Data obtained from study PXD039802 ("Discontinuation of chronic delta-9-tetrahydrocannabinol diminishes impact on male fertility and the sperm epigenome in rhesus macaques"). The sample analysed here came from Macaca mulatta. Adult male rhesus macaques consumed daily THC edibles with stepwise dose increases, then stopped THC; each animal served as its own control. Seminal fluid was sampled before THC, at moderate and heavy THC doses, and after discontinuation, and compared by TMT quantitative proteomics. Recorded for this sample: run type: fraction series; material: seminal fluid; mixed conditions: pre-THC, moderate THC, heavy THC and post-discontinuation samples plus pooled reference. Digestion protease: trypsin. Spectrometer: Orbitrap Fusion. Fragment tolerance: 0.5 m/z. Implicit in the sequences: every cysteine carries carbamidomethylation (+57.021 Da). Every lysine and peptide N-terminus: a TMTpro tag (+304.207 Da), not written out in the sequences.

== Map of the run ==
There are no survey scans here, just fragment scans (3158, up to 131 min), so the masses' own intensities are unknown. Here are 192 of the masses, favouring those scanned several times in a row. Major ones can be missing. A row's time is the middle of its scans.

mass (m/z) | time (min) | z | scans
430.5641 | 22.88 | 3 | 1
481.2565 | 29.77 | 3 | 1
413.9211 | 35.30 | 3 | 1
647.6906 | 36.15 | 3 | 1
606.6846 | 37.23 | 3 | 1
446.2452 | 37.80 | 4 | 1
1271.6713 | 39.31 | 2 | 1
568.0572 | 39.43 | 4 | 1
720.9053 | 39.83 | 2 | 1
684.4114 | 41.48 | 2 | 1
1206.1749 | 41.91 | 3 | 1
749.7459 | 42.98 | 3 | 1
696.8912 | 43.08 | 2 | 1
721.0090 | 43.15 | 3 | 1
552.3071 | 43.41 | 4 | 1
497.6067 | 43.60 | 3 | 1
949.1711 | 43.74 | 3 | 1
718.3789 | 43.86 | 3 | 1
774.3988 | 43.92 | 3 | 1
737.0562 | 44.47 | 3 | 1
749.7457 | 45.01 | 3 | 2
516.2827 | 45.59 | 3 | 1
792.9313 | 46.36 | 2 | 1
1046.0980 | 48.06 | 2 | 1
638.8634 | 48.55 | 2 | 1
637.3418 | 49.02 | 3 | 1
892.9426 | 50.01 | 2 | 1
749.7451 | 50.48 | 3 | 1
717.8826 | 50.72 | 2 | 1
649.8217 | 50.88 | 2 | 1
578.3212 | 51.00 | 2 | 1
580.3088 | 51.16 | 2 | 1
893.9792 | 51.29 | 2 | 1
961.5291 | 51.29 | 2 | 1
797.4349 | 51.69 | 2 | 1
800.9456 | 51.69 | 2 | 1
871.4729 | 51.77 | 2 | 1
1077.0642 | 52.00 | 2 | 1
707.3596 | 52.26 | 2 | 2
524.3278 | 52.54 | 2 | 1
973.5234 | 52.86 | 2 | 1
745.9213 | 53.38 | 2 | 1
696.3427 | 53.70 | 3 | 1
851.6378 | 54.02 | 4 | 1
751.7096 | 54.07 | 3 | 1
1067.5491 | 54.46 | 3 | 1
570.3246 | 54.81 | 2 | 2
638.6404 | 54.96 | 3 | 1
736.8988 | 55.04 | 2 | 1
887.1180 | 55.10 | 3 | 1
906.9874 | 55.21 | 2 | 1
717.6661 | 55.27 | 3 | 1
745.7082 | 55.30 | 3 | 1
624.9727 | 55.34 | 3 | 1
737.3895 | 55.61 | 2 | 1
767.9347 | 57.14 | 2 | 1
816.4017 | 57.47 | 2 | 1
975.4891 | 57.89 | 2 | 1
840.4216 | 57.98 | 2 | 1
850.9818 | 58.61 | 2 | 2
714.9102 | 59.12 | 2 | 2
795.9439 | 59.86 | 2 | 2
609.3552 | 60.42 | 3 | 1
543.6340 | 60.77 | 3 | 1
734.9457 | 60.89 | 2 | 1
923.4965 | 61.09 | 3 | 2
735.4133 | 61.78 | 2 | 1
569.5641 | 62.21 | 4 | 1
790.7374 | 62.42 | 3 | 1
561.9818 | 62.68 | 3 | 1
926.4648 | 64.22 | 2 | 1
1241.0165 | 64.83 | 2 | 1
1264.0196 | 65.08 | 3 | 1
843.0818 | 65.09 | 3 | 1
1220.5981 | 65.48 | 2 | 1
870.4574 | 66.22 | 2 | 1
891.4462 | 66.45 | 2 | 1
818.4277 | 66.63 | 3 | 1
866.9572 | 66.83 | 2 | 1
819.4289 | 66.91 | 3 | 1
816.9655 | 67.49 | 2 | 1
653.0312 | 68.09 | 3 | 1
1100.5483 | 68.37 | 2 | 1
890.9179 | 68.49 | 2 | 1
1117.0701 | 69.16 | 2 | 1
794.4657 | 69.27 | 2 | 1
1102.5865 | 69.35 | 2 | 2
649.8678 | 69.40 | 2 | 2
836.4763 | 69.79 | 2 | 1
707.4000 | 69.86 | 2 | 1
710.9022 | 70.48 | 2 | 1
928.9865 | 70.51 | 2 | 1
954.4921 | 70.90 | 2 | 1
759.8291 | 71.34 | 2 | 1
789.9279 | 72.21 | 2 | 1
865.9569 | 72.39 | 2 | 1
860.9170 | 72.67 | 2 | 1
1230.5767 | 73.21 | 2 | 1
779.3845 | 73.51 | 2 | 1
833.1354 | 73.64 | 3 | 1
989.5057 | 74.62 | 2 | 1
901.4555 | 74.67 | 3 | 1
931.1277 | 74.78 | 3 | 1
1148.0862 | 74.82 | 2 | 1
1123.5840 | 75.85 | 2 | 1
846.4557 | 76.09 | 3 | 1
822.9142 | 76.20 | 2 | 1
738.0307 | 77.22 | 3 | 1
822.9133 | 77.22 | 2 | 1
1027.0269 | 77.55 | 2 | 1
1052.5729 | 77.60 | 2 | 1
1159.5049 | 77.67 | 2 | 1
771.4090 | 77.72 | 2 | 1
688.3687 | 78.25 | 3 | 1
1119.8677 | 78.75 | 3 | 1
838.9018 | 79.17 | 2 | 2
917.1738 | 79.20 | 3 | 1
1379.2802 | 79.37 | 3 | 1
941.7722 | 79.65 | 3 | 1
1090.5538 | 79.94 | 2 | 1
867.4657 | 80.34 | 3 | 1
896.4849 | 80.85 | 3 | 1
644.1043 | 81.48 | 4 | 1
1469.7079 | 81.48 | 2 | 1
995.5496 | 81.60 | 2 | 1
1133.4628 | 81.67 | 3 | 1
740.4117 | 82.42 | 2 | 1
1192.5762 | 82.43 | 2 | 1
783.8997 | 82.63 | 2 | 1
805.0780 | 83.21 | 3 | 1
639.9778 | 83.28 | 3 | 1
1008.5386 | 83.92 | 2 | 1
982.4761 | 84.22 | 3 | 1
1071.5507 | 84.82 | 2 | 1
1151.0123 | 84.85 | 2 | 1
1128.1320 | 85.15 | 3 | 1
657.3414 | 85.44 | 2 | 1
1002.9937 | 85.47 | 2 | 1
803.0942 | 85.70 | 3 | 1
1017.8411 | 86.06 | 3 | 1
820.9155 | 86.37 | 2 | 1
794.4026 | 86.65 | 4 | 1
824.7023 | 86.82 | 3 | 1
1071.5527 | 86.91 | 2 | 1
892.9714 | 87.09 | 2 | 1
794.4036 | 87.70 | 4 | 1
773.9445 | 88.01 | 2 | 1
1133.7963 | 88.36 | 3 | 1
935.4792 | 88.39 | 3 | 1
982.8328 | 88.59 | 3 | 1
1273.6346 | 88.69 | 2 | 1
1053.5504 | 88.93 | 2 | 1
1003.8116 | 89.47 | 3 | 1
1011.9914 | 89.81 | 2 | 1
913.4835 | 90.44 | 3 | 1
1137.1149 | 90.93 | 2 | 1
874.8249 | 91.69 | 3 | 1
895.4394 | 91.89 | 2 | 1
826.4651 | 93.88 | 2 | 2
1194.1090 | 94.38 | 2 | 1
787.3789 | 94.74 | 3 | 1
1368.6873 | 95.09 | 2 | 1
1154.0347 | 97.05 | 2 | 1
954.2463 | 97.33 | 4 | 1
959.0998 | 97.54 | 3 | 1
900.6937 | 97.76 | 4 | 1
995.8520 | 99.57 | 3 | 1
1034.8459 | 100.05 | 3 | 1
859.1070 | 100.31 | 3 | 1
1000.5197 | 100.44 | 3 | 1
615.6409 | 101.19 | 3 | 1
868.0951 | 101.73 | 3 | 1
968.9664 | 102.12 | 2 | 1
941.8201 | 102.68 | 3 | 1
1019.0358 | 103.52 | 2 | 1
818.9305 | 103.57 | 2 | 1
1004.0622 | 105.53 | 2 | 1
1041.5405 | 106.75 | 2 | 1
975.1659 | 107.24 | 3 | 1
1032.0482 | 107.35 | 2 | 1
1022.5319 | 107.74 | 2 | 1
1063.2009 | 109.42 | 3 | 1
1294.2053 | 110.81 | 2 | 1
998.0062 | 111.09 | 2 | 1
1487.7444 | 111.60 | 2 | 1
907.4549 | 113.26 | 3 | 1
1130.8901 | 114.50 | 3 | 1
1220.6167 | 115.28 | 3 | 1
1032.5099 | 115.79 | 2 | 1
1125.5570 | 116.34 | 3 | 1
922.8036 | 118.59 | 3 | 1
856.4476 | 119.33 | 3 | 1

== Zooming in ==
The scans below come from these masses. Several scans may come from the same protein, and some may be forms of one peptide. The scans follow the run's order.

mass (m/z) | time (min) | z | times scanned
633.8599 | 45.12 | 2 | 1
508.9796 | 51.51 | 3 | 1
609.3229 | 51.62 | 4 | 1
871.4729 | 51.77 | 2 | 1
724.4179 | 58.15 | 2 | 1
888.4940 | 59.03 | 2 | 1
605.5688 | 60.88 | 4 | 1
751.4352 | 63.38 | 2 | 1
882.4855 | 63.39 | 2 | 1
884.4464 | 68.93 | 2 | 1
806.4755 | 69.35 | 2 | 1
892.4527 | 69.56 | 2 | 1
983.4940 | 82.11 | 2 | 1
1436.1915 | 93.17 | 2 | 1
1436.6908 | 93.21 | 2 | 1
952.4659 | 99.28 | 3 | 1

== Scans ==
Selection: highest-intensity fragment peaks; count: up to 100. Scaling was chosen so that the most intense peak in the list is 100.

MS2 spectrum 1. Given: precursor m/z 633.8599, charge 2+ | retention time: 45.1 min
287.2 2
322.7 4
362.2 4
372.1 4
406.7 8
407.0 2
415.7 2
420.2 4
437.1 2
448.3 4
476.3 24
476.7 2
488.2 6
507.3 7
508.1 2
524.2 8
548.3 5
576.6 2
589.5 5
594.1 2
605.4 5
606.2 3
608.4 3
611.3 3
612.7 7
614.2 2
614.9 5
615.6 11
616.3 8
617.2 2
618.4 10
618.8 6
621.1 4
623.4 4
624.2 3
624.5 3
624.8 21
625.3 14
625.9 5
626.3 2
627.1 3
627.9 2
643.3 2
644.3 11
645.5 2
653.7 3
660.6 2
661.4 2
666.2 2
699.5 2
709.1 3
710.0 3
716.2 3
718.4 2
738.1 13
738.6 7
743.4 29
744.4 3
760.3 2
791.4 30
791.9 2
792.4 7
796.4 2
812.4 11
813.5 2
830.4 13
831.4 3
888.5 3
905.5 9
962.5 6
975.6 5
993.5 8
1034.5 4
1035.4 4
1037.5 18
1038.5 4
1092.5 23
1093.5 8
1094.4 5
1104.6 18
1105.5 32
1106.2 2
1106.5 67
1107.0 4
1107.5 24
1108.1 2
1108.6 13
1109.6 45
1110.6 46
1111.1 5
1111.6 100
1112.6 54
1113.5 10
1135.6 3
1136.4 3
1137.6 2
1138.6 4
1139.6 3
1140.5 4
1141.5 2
Peak annotations:
362.2 → b1
437.1 → y3
448.3 → a2
476.3 → b2
507.3 → y4-NH3
508.1 → y4-NH3 M+1
524.2 → y4
616.3 → a4
623.4 → y5
624.8 → parent-H2O++
644.3 → b4
645.5 → b4 M+1
743.4 → b5
744.4 → b5 M+1
791.4 → y7
812.4 → b6-H2O
830.4 → b6
831.4 → b6 M+1
888.5 → y8-NH3
905.5 → y8
975.6 → b7-H2O
993.5 → b7
1092.5 → b8
1093.5 → b8 M+1
Candidate: GNPAVSYVR - firm, 99%

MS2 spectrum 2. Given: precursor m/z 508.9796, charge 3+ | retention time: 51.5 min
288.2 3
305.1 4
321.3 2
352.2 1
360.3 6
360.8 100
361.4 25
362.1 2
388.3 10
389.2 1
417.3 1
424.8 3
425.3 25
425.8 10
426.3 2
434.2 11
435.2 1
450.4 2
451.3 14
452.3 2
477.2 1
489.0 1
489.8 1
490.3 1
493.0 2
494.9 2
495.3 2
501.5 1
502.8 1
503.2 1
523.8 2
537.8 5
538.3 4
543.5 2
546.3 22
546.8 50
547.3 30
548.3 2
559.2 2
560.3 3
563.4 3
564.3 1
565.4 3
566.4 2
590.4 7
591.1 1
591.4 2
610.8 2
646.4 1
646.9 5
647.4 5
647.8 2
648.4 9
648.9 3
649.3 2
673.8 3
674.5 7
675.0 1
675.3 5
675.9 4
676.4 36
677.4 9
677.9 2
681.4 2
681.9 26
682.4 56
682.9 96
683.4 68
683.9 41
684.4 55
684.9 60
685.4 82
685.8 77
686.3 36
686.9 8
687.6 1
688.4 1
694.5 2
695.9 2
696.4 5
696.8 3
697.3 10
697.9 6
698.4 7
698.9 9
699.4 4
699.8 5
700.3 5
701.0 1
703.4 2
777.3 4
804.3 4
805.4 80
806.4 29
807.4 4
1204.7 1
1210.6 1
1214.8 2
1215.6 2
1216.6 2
Peak annotations:
360.8 → y3++
425.3 → y4++
434.2 → b1
435.2 → b1 M+1
451.3 → y1
452.3 → y1 M+1
546.8 → y6++
547.3 → b2
548.3 → b2 M+1
590.4 → y2-NH3
648.4 → a3
676.4 → b3
677.4 → b3 M+1
805.4 → b4
806.4 → b4 M+1
Candidate: ELEEIRK - good, 90%

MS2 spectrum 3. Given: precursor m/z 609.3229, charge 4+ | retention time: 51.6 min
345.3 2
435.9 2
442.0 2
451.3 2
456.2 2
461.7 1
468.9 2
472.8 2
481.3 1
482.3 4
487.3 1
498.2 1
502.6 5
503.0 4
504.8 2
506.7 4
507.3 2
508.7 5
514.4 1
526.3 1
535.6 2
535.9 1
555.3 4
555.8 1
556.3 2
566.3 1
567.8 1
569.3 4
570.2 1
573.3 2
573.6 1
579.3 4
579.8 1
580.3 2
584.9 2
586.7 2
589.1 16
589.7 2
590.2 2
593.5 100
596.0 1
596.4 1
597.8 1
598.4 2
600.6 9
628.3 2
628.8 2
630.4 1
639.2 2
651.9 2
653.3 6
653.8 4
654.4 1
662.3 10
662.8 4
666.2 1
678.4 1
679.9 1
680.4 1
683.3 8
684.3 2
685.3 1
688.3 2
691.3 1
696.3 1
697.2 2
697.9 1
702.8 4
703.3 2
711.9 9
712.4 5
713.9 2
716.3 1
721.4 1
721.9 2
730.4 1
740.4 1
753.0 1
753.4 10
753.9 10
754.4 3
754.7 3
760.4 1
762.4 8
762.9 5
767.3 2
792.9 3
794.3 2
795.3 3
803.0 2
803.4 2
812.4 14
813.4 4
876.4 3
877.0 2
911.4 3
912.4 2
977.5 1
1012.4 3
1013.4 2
Peak annotations:
482.3 → y4
506.7 → y9++
569.3 → y5
570.2 → y5 M+1
662.3 → b9++
683.3 → y6
684.3 → y6 M+1
688.3 → b3-NH3
711.9 → b10++
753.4 → b11-H2O++
812.4 → y7
813.4 → y7 M+1
911.4 → y8
912.4 → y8 M+1
1012.4 → y9
1013.4 → y9 M+1
Candidate: M[+15.9949]RPSTDTITVTVENSHGLR - firm, 99%

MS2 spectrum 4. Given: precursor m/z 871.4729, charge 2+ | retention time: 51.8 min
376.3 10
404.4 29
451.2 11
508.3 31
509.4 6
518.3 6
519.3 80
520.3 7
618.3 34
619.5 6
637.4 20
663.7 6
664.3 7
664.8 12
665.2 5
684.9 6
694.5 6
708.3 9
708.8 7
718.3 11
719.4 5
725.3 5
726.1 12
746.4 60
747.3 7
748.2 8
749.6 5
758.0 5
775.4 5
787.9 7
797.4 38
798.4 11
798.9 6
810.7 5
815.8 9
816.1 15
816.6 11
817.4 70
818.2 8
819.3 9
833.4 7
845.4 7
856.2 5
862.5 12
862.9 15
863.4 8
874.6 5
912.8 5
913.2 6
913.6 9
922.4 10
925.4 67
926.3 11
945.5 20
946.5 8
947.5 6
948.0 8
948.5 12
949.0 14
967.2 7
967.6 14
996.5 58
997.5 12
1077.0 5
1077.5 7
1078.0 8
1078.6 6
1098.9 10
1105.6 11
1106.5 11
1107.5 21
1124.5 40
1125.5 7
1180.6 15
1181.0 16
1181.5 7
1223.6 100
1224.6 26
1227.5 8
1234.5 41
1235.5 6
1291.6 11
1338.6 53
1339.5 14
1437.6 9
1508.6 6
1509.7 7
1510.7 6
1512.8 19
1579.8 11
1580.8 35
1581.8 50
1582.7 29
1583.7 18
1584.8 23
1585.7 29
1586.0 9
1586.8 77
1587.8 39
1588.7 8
Peak annotations:
376.3 → a1
404.4 → b1
451.2 → y1
508.3 → y2
509.4 → y2 M+1
519.3 → b2
520.3 → b2 M+1
618.3 → b3
619.5 → b3 M+1
637.4 → y3
718.3 → a4
746.4 → b4
747.3 → b4 M+1
797.4 → y4
798.4 → y4 M+1
817.4 → b5
862.5 → parent-H2O++
874.6 → b6
925.4 → y6
926.3 → y6 M+1
945.5 → b7
946.5 → b7 M+1
996.5 → y7
997.5 → y7 M+1
1077.5 → a8
1105.6 → b8
1106.5 → y8-H2O
1107.5 → y8-NH3
1124.5 → y8
1125.5 → y8 M+1
1223.6 → y9
1224.6 → y9 M+1
1234.5 → b9
1235.5 → b9 M+1
1291.6 → b10
1338.6 → y10
1339.5 → y10 M+1
Candidate: VDVQAGACEGK - firm, 99%

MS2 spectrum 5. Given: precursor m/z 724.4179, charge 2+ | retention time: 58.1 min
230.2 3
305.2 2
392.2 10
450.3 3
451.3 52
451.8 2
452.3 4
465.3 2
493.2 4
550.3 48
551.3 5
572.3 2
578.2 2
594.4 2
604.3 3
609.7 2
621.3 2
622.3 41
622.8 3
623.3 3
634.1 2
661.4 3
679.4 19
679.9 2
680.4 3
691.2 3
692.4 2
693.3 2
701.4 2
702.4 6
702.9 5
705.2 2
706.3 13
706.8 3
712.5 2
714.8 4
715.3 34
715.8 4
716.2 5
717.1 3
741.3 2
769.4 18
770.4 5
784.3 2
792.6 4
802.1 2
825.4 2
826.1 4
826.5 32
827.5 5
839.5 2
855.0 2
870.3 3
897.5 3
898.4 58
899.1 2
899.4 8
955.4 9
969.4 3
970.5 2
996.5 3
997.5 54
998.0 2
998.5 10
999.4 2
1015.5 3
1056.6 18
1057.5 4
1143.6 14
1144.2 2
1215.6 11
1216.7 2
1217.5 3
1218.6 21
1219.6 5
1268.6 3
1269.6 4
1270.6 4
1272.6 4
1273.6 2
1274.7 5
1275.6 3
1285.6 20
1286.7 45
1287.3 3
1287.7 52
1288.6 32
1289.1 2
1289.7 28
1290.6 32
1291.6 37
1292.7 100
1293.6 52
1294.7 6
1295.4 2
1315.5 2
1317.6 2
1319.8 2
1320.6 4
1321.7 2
Peak annotations:
392.2 → b1
451.3 → y1
493.2 → b2
550.3 → y2
551.3 → y2 M+1
594.4 → a3
604.3 → b3-H2O
622.3 → b3
661.4 → y3-H2O
679.4 → y3
715.3 → parent-H2O++
741.3 → a4
769.4 → b4
770.4 → b4 M+1
826.5 → y4
827.5 → y4 M+1
898.4 → b5
955.4 → y5
997.5 → b6
1056.6 → y6
1057.5 → y6 M+1
Candidate: STQ[+0.9840]FEVK - firm, 99%

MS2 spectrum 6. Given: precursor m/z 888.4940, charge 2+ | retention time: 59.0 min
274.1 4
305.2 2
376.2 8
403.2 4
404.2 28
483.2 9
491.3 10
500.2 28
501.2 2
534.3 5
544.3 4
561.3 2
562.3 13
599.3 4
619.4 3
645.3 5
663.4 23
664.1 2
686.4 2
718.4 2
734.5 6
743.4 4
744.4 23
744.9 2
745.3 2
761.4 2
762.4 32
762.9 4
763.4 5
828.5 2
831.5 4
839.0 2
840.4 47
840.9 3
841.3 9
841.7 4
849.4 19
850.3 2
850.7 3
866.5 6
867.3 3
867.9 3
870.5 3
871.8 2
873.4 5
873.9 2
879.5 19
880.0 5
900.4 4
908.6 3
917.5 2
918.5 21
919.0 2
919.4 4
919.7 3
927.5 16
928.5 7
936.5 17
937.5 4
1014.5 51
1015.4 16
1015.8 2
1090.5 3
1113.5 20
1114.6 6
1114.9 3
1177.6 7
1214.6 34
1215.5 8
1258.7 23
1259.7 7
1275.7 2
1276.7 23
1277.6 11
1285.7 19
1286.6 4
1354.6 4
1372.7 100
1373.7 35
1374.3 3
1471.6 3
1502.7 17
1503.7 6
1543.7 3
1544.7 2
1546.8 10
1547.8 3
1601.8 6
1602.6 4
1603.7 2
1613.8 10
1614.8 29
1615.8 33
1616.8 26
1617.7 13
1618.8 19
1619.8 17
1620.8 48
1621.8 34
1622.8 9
Peak annotations:
274.1 → y2
376.2 → a1
403.2 → y3
404.2 → b1
483.2 → y4-NH3
491.3 → b2
500.2 → y4
501.2 → y4 M+1
534.3 → a3
544.3 → b3-H2O
562.3 → b3
599.3 → y5
645.3 → b4-H2O
663.4 → b4
686.4 → y6
734.5 → a5
743.4 → y7
744.4 → b5-H2O
762.4 → b5
831.5 → b6-H2O
840.4 → y8
849.4 → b6
850.3 → b6 M+1
879.5 → parent-H2O++
918.5 → b7-H2O
927.5 → y9
928.5 → y9 M+1
936.5 → b7
937.5 → b7 M+1
1014.5 → y10
1015.4 → y10 M+1
1090.5 → b9
1113.5 → y11
1114.6 → y11 M+1
1177.6 → b10
1214.6 → y12
1215.5 → y12 M+1
1258.7 → b11-H2O
1259.7 → b11-H2O M+1
1276.7 → b11
1277.6 → b11 M+1
1285.7 → y13
1286.6 → y13 M+1
1354.6 → y14-H2O
1372.7 → y14
1502.7 → b13
1503.7 → b13 M+1
1601.8 → b14
1602.6 → b14 M+1
Candidate: VSATVSSPGSVPEVR - firm, 99%

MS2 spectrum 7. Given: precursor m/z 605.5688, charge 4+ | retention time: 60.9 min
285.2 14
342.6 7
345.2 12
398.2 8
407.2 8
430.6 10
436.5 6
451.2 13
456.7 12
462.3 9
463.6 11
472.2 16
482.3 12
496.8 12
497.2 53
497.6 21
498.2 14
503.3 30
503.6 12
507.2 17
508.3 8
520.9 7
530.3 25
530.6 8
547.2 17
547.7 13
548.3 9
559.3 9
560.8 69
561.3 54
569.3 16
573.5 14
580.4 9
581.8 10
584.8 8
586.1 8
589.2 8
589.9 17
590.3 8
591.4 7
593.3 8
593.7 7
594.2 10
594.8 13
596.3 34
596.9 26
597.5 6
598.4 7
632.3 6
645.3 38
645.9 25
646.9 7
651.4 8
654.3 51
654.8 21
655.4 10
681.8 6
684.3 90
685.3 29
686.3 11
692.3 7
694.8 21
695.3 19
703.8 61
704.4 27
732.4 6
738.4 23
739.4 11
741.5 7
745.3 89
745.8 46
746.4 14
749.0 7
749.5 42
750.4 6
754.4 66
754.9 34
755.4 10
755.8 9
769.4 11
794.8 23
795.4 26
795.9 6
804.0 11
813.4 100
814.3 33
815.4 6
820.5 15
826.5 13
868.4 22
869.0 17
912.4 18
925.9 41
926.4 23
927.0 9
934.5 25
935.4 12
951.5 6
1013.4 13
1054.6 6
Against scan 3, this peptide measures about 15.02 Da lighter. Recurring here: that scan's y4, y5 and y9++. Moved by the same mass, divided by the ion's charge: that scan's b9++ to 654.3, b10++ to 703.8.
Peak annotations:
342.6 → y6++
345.2 → y3
482.3 → y4
497.2 → b6++
507.2 → y9++
569.3 → y5
598.4 → y11-H2O++
654.3 → b9++
684.3 → y6
685.3 → y6 M+1
703.8 → b10++
749.5 → b18+++
754.4 → b11++
804.0 → b12++
813.4 → y7
814.3 → y7 M+1
868.4 → b13++
912.4 → y8
925.9 → b14++
1013.4 → y9
Candidate: MRPSTDTITVTVEN[+0.9840]SHGLR - firm, 99%

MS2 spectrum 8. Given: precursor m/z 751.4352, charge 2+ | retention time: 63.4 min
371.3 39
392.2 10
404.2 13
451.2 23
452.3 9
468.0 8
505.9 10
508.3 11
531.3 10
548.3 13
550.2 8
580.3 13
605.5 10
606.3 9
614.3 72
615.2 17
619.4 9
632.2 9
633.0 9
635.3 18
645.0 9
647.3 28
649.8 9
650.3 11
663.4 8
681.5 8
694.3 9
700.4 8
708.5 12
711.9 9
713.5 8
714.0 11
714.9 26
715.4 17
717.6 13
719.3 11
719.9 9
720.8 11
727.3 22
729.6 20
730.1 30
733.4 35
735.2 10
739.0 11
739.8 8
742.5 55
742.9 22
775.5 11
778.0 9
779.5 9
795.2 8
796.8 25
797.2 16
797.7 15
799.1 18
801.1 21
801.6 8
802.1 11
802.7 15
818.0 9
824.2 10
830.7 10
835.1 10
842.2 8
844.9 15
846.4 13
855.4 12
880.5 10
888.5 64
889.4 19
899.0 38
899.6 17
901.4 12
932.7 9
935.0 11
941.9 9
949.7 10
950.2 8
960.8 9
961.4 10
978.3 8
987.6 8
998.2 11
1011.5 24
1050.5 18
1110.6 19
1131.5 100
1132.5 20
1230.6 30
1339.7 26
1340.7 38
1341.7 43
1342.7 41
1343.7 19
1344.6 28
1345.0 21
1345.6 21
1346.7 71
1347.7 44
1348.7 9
Peak annotations:
371.3 → y3
392.2 → b1
468.0 → y4-H2O
548.3 → b3
614.3 → y5
615.2 → y5 M+1
619.4 → a4
647.3 → b4
727.3 → y6
742.5 → parent-H2O++
775.5 → b5
855.4 → y7
888.5 → b6
889.4 → b6 M+1
1011.5 → y9
1110.6 → y10
1131.5 → b8
1132.5 → b8 M+1
1230.6 → b9
Candidate: SVGVQLQDVPR - firm, 99%

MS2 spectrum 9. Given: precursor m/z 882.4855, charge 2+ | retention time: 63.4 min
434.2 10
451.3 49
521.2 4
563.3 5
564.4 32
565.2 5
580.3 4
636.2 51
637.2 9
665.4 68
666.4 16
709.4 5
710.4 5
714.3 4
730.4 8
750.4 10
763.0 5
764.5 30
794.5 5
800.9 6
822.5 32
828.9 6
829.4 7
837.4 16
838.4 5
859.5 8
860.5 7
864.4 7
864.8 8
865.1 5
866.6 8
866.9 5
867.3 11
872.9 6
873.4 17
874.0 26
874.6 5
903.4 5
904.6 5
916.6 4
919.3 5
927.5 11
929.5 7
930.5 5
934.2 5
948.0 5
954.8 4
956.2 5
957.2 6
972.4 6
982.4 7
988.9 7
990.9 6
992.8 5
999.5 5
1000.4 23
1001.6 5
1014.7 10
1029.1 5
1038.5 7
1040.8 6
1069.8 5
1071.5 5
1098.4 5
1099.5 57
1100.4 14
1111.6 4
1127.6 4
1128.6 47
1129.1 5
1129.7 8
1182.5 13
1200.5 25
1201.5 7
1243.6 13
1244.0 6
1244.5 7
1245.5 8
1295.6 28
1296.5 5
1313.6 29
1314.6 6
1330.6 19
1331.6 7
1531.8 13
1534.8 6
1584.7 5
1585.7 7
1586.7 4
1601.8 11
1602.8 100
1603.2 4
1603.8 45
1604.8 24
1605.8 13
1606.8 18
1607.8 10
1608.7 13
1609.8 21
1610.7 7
Peak annotations:
434.2 → b1
451.3 → y1
521.2 → b2
564.4 → y2
565.2 → y2 M+1
636.2 → b3
637.2 → b3 M+1
665.4 → y3
666.4 → y3 M+1
750.4 → b4
764.5 → y4
837.4 → b5
838.4 → b5 M+1
873.4 → parent-H2O++
927.5 → y5
972.4 → a6
982.4 → b6-H2O
1000.4 → b6
1001.6 → b6 M+1
1014.7 → y6
1071.5 → a7
1099.5 → b7
1100.4 → b7 M+1
1111.6 → y7-NH3
1128.6 → y7
1182.5 → b8-H2O
1200.5 → b8
1201.5 → b8 M+1
1243.6 → y8
1295.6 → b9-H2O
1313.6 → b9
1314.6 → b9 M+1
1330.6 → y9
1331.6 → y9 M+1
Candidate: ESDNSYVTLK - firm, 99%

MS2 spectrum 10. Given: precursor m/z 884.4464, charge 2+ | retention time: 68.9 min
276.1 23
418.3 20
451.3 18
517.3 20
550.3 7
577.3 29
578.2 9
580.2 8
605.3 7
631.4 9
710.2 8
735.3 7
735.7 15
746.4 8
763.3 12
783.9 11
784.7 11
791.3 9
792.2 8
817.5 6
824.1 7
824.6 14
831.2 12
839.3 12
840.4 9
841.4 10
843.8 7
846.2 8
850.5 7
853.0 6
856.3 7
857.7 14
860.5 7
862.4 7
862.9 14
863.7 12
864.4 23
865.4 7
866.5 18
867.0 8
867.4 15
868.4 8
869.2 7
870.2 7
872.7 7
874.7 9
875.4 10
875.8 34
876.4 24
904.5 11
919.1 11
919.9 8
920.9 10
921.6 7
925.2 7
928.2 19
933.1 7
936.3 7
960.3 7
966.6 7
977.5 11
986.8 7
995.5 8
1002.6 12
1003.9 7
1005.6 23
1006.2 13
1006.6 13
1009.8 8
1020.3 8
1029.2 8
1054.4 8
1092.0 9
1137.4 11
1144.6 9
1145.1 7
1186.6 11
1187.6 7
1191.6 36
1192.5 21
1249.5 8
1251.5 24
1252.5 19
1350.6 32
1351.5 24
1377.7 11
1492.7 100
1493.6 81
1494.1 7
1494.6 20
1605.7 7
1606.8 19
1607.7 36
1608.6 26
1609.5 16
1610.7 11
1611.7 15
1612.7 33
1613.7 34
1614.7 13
Peak annotations:
276.1 → y2
418.3 → b1
517.3 → b2
577.3 → y5
578.2 → y5 M+1
631.4 → b3
763.3 → y7
791.3 → b4
864.4 → y8
865.4 → y8 M+1
875.8 → parent-H2O++
904.5 → b5
960.3 → y9-NH3
977.5 → y9
1005.6 → b6
1137.4 → y10
1191.6 → b8
1192.5 → b8 M+1
1251.5 → y11
1252.5 → y11 M+1
1350.6 → y12
1351.5 → y12 M+1
1377.7 → b10
1492.7 → b11
1493.6 → b11 M+1
Candidate: LVNCLTGEGEDTR - firm, 99%

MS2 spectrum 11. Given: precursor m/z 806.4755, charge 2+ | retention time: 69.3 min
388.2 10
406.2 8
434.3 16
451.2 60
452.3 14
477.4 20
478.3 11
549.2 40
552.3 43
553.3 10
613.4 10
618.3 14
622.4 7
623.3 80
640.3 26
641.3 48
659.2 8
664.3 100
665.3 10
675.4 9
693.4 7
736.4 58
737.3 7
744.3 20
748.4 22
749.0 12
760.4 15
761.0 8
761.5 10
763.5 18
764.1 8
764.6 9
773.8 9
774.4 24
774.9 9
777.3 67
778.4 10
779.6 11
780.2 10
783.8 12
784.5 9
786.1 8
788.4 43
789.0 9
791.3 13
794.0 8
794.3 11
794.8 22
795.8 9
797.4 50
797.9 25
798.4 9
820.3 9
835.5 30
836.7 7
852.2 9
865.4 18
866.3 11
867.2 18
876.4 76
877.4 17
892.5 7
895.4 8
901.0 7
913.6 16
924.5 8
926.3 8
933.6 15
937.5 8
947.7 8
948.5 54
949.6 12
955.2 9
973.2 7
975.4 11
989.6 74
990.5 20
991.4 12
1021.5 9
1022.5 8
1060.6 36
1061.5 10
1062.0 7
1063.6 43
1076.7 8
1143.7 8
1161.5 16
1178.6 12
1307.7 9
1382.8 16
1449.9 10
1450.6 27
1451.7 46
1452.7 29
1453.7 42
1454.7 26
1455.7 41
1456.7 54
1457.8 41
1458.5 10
Peak annotations:
406.2 → a1
434.3 → b1 or y1-NH3
451.2 → y1
452.3 → y1 M+1
549.2 → b2
552.3 → y2
553.3 → y2 M+1
623.3 → y3
664.3 → b3
665.3 → b3 M+1
736.4 → y4
737.3 → y4 M+1
777.3 → b4
778.4 → b4 M+1
797.4 → parent-H2O++
835.5 → y5
836.7 → y5 M+1
876.4 → b5
877.4 → b5 M+1
948.5 → y6
949.6 → y6 M+1
989.6 → b6
990.5 → b6 M+1
1060.6 → b7
1061.5 → b7 M+1
1063.6 → y7
1143.7 → b8-H2O
1161.5 → b8
1178.6 → y8
Candidate: EDDIVIATK - firm, 99%

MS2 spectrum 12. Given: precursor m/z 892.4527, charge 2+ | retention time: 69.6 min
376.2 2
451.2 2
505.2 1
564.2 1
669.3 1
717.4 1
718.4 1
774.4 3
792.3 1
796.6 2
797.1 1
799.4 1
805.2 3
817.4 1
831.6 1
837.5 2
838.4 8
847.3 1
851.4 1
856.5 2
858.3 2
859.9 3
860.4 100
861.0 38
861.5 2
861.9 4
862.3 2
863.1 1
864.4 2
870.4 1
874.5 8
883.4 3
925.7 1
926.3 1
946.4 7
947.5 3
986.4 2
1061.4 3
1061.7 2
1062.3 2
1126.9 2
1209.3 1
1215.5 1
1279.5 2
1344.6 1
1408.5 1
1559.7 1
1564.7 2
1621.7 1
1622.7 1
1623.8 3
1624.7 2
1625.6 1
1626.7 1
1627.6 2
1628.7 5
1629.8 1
Peak annotations:
838.4 → b5
883.4 → parent-H2O++
946.4 → y8
947.5 → y8 M+1
1061.4 → y9
Candidate: AEM[+15.9949]ADQTAAWLTR - good, 90%

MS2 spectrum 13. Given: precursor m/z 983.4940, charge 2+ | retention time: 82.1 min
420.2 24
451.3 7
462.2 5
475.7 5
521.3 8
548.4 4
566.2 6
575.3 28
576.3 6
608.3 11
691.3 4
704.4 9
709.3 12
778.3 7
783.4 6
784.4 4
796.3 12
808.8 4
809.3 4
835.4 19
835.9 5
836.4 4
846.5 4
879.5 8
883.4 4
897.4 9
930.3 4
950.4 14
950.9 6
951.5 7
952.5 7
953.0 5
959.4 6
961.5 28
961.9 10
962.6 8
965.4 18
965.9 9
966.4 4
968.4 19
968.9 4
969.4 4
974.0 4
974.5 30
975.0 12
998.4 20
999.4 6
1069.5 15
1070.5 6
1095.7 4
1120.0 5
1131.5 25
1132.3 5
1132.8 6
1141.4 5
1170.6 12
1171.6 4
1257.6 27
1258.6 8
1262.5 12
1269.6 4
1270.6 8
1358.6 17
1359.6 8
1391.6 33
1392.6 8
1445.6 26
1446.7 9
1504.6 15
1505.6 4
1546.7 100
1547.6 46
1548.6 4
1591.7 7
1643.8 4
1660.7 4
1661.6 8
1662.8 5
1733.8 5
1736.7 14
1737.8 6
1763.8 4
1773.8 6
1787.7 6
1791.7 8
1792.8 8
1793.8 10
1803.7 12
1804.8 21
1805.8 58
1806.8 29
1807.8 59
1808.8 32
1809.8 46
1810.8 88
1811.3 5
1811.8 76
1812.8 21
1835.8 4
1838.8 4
Peak annotations:
420.2 → b1
462.2 → y4
521.3 → b2
575.3 → y5
576.3 → y5 M+1
608.3 → b3
691.3 → b4-H2O
704.4 → y6
709.3 → b4
778.3 → b5-H2O
796.3 → b5
835.4 → y7
879.5 → b6-H2O
897.4 → b6
950.4 → b7-H2O
968.4 → b7
974.5 → parent-H2O++
998.4 → y8
999.4 → y8 M+1
1069.5 → y9
1070.5 → y9 M+1
1131.5 → b8
1132.3 → b8 M+1
1170.6 → y10
1171.6 → y10 M+1
1257.6 → y11
1258.6 → y11 M+1
1262.5 → b9
1358.6 → y12
1359.6 → y12 M+1
1391.6 → b10
1392.6 → b10 M+1
1445.6 → y13
1446.7 → y13 M+1
1504.6 → b11
1505.6 → b11 M+1
1546.7 → y14
1547.6 → y14 M+1
1591.7 → b12
1660.7 → b13-H2O
1763.8 → a14
1773.8 → b14-H2O
1791.7 → b14
1792.8 → b14 M+1
Candidate: DTSTSTAYMELSSLR - firm, 99%

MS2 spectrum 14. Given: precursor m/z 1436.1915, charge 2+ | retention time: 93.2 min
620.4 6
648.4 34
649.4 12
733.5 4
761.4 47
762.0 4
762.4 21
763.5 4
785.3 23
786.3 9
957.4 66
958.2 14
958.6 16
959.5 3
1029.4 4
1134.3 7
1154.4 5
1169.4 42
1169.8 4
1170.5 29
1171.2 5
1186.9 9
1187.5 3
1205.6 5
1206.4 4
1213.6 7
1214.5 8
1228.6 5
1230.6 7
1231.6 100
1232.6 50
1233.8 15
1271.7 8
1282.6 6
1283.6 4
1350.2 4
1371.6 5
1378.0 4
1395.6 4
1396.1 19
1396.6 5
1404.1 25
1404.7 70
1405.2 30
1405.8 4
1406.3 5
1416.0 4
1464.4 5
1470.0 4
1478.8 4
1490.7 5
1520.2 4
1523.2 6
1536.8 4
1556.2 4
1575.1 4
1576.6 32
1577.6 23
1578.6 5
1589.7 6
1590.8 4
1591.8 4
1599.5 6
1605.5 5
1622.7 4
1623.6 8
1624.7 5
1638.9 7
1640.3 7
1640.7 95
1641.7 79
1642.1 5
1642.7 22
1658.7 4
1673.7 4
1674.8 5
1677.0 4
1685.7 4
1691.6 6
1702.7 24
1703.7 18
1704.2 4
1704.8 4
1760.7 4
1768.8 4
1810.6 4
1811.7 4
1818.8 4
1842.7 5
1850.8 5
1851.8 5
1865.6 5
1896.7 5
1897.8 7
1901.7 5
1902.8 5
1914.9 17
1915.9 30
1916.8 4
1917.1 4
Peak annotations:
648.4 → b3
649.4 → b3 M+1
733.5 → a4
761.4 → b4
785.3 → y6
786.3 → y6 M+1
957.4 → y8
1029.4 → b7
1169.4 → y10
1213.6 → b9-H2O
1214.5 → b9-NH3
1231.6 → b9
1232.6 → b9 M+1
1282.6 → y11
1283.6 → y11 M+1
1589.7 → b12
1590.8 → b12 M+1
1622.7 → y14-H2O
1623.6 → y14-NH3
1624.7 → y14-NH3 M+1
1640.7 → y14
1641.7 → y14 M+1
1674.8 → a13
1685.7 → b13-NH3
1702.7 → b13
1703.7 → b13 M+1
1842.7 → y16
1897.8 → b15-NH3
1914.9 → b15
Candidate: TLEIPGNSDPNM[+15.9949]IPDGDFNSYVR - good, 90%

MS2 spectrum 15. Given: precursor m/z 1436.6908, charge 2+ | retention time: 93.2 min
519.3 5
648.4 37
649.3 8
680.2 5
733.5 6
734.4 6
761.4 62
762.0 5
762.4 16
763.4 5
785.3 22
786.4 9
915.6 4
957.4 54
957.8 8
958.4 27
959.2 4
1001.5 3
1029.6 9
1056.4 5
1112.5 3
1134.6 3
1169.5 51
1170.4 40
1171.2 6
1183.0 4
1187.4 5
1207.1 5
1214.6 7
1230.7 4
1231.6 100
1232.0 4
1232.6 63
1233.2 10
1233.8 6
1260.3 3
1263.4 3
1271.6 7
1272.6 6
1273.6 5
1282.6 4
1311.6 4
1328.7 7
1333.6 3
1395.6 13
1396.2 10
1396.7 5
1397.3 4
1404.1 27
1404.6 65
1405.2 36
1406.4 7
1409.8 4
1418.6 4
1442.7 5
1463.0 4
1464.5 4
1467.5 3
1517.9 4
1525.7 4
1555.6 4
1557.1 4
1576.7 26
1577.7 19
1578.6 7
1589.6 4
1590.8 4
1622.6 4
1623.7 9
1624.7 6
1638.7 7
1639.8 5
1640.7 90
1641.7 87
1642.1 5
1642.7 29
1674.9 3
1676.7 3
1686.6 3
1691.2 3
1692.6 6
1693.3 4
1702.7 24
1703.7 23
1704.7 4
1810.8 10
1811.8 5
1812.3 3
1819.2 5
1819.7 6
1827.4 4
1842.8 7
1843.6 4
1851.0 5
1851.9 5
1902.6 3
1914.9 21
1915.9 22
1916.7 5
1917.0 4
Peak annotations:
519.3 → b2
648.4 → b3
649.3 → b3 M+1
733.5 → a4
761.4 → b4
785.3 → y6
786.4 → y6 M+1
915.6 → b6
957.4 → y8
1001.5 → a7
1029.6 → b7
1112.5 → y20++
1169.5 → y10
1170.4 → y10 M+1
1214.6 → b9-NH3
1231.6 → b9
1282.6 → y11
1311.6 → b10-NH3
1328.7 → b10
1442.7 → b11
1525.7 → y13-H2O
1622.6 → y14-H2O
1623.7 → y14-NH3
1624.7 → y14-NH3 M+1
1640.7 → y14
1641.7 → y14 M+1
1702.7 → b13
1703.7 → b13 M+1
1842.8 → y16
1843.6 → y16 M+1
1914.9 → b15
1915.9 → b15 M+1
Candidate: TLEIPGNSDPNM[+15.9949]IPDGDFNSYVR selected as M+1 - good, 95%

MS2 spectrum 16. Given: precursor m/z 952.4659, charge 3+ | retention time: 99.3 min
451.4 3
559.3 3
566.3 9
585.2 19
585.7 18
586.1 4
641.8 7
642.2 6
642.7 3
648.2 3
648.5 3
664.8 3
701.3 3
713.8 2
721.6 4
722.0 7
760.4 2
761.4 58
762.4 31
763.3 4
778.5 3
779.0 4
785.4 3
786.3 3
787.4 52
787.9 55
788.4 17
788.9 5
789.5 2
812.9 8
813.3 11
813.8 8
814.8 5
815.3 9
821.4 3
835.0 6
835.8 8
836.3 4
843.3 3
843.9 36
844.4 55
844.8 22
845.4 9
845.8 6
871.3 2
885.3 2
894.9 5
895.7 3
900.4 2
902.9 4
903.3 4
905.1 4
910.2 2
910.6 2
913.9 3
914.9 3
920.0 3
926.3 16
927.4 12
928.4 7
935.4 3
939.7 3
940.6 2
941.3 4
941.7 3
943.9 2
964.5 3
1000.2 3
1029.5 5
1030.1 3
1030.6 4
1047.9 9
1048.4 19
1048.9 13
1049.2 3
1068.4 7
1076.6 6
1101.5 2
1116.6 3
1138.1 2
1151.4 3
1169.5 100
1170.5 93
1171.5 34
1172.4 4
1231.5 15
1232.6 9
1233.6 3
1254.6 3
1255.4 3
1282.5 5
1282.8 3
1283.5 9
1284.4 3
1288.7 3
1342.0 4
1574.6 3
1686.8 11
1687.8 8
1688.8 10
Relative to scan 14, the neutral mass is about 15.99 Da lighter. The peaks in common include that scan's b4, b7, b9, y6 and y10. Shifted by that mass: scan 14's b13 to 1686.8.
Peak annotations:
585.2 → y10++
641.8 → y11++
761.4 → b4
762.4 → b4 M+1
785.4 → y6
787.9 → b12++
813.3 → y14++
844.4 → b13++
900.4 → y7
913.9 → y16++
1029.5 → b7
1048.4 → y19++
1116.6 → b8
1151.4 → y10-H2O
1169.5 → y10
1170.5 → y10 M+1
1231.5 → b9
1232.6 → b9 M+1
1686.8 → b13
1687.8 → b13 M+1
Candidate: TLEIPGNSDPNMIPDGDFNSYVR - good, 90%

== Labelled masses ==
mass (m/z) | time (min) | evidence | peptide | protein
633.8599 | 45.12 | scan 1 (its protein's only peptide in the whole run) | GNPAVSYVR | VWFD domain-containing protein (F7GIC0) (rests on one peptide)
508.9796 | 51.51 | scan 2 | ELEEIRK | UBE2L3
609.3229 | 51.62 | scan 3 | M[+15.9949]RPSTDTITVTVENSHGLR | C4B
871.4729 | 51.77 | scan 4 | VDVQAGACEGK | C4B
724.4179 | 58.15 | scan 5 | STQ[+0.9840]FEVK | C4B
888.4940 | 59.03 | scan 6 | VSATVSSPGSVPEVR | C4B
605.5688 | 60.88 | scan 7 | MRPSTDTITVTVEN[+0.9840]SHGLR | C4B
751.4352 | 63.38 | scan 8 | SVGVQLQDVPR | C4B
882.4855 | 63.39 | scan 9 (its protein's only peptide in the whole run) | ESDNSYVTLK | CRP (rests on one peptide)
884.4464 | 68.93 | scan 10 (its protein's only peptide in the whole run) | LVNCLTGEGEDTR | CIB1 (rests on one peptide)
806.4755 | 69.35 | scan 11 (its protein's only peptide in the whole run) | EDDIVIATK | BCHE (rests on one peptide)
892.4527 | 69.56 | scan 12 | AEM[+15.9949]ADQTAAWLTR | C4B
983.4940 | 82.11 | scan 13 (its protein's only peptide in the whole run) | DTSTSTAYMELSSLR | IGHV1-151 (rests on one peptide)
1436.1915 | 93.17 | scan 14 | TLEIPGNSDPNM[+15.9949]IPDGDFNSYVR | C4B
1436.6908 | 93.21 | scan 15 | TLEIPGNSDPNM[+15.9949]IPDGDFNSYVR selected as M+1 | C4B
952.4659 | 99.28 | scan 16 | TLEIPGNSDPNMIPDGDFNSYVR | C4B

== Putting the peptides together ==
- Scans 3, 4, 5, 6, 7, 8, 12, 14, 15 and 16: 7 peptides of Complement C4-B preproprotein (C4B, H9YW54). These scans cover residues 38-48, 167-185, 228-234, 405-419, 560-570, 957-979 and 1279-1291 of its 1744 residues.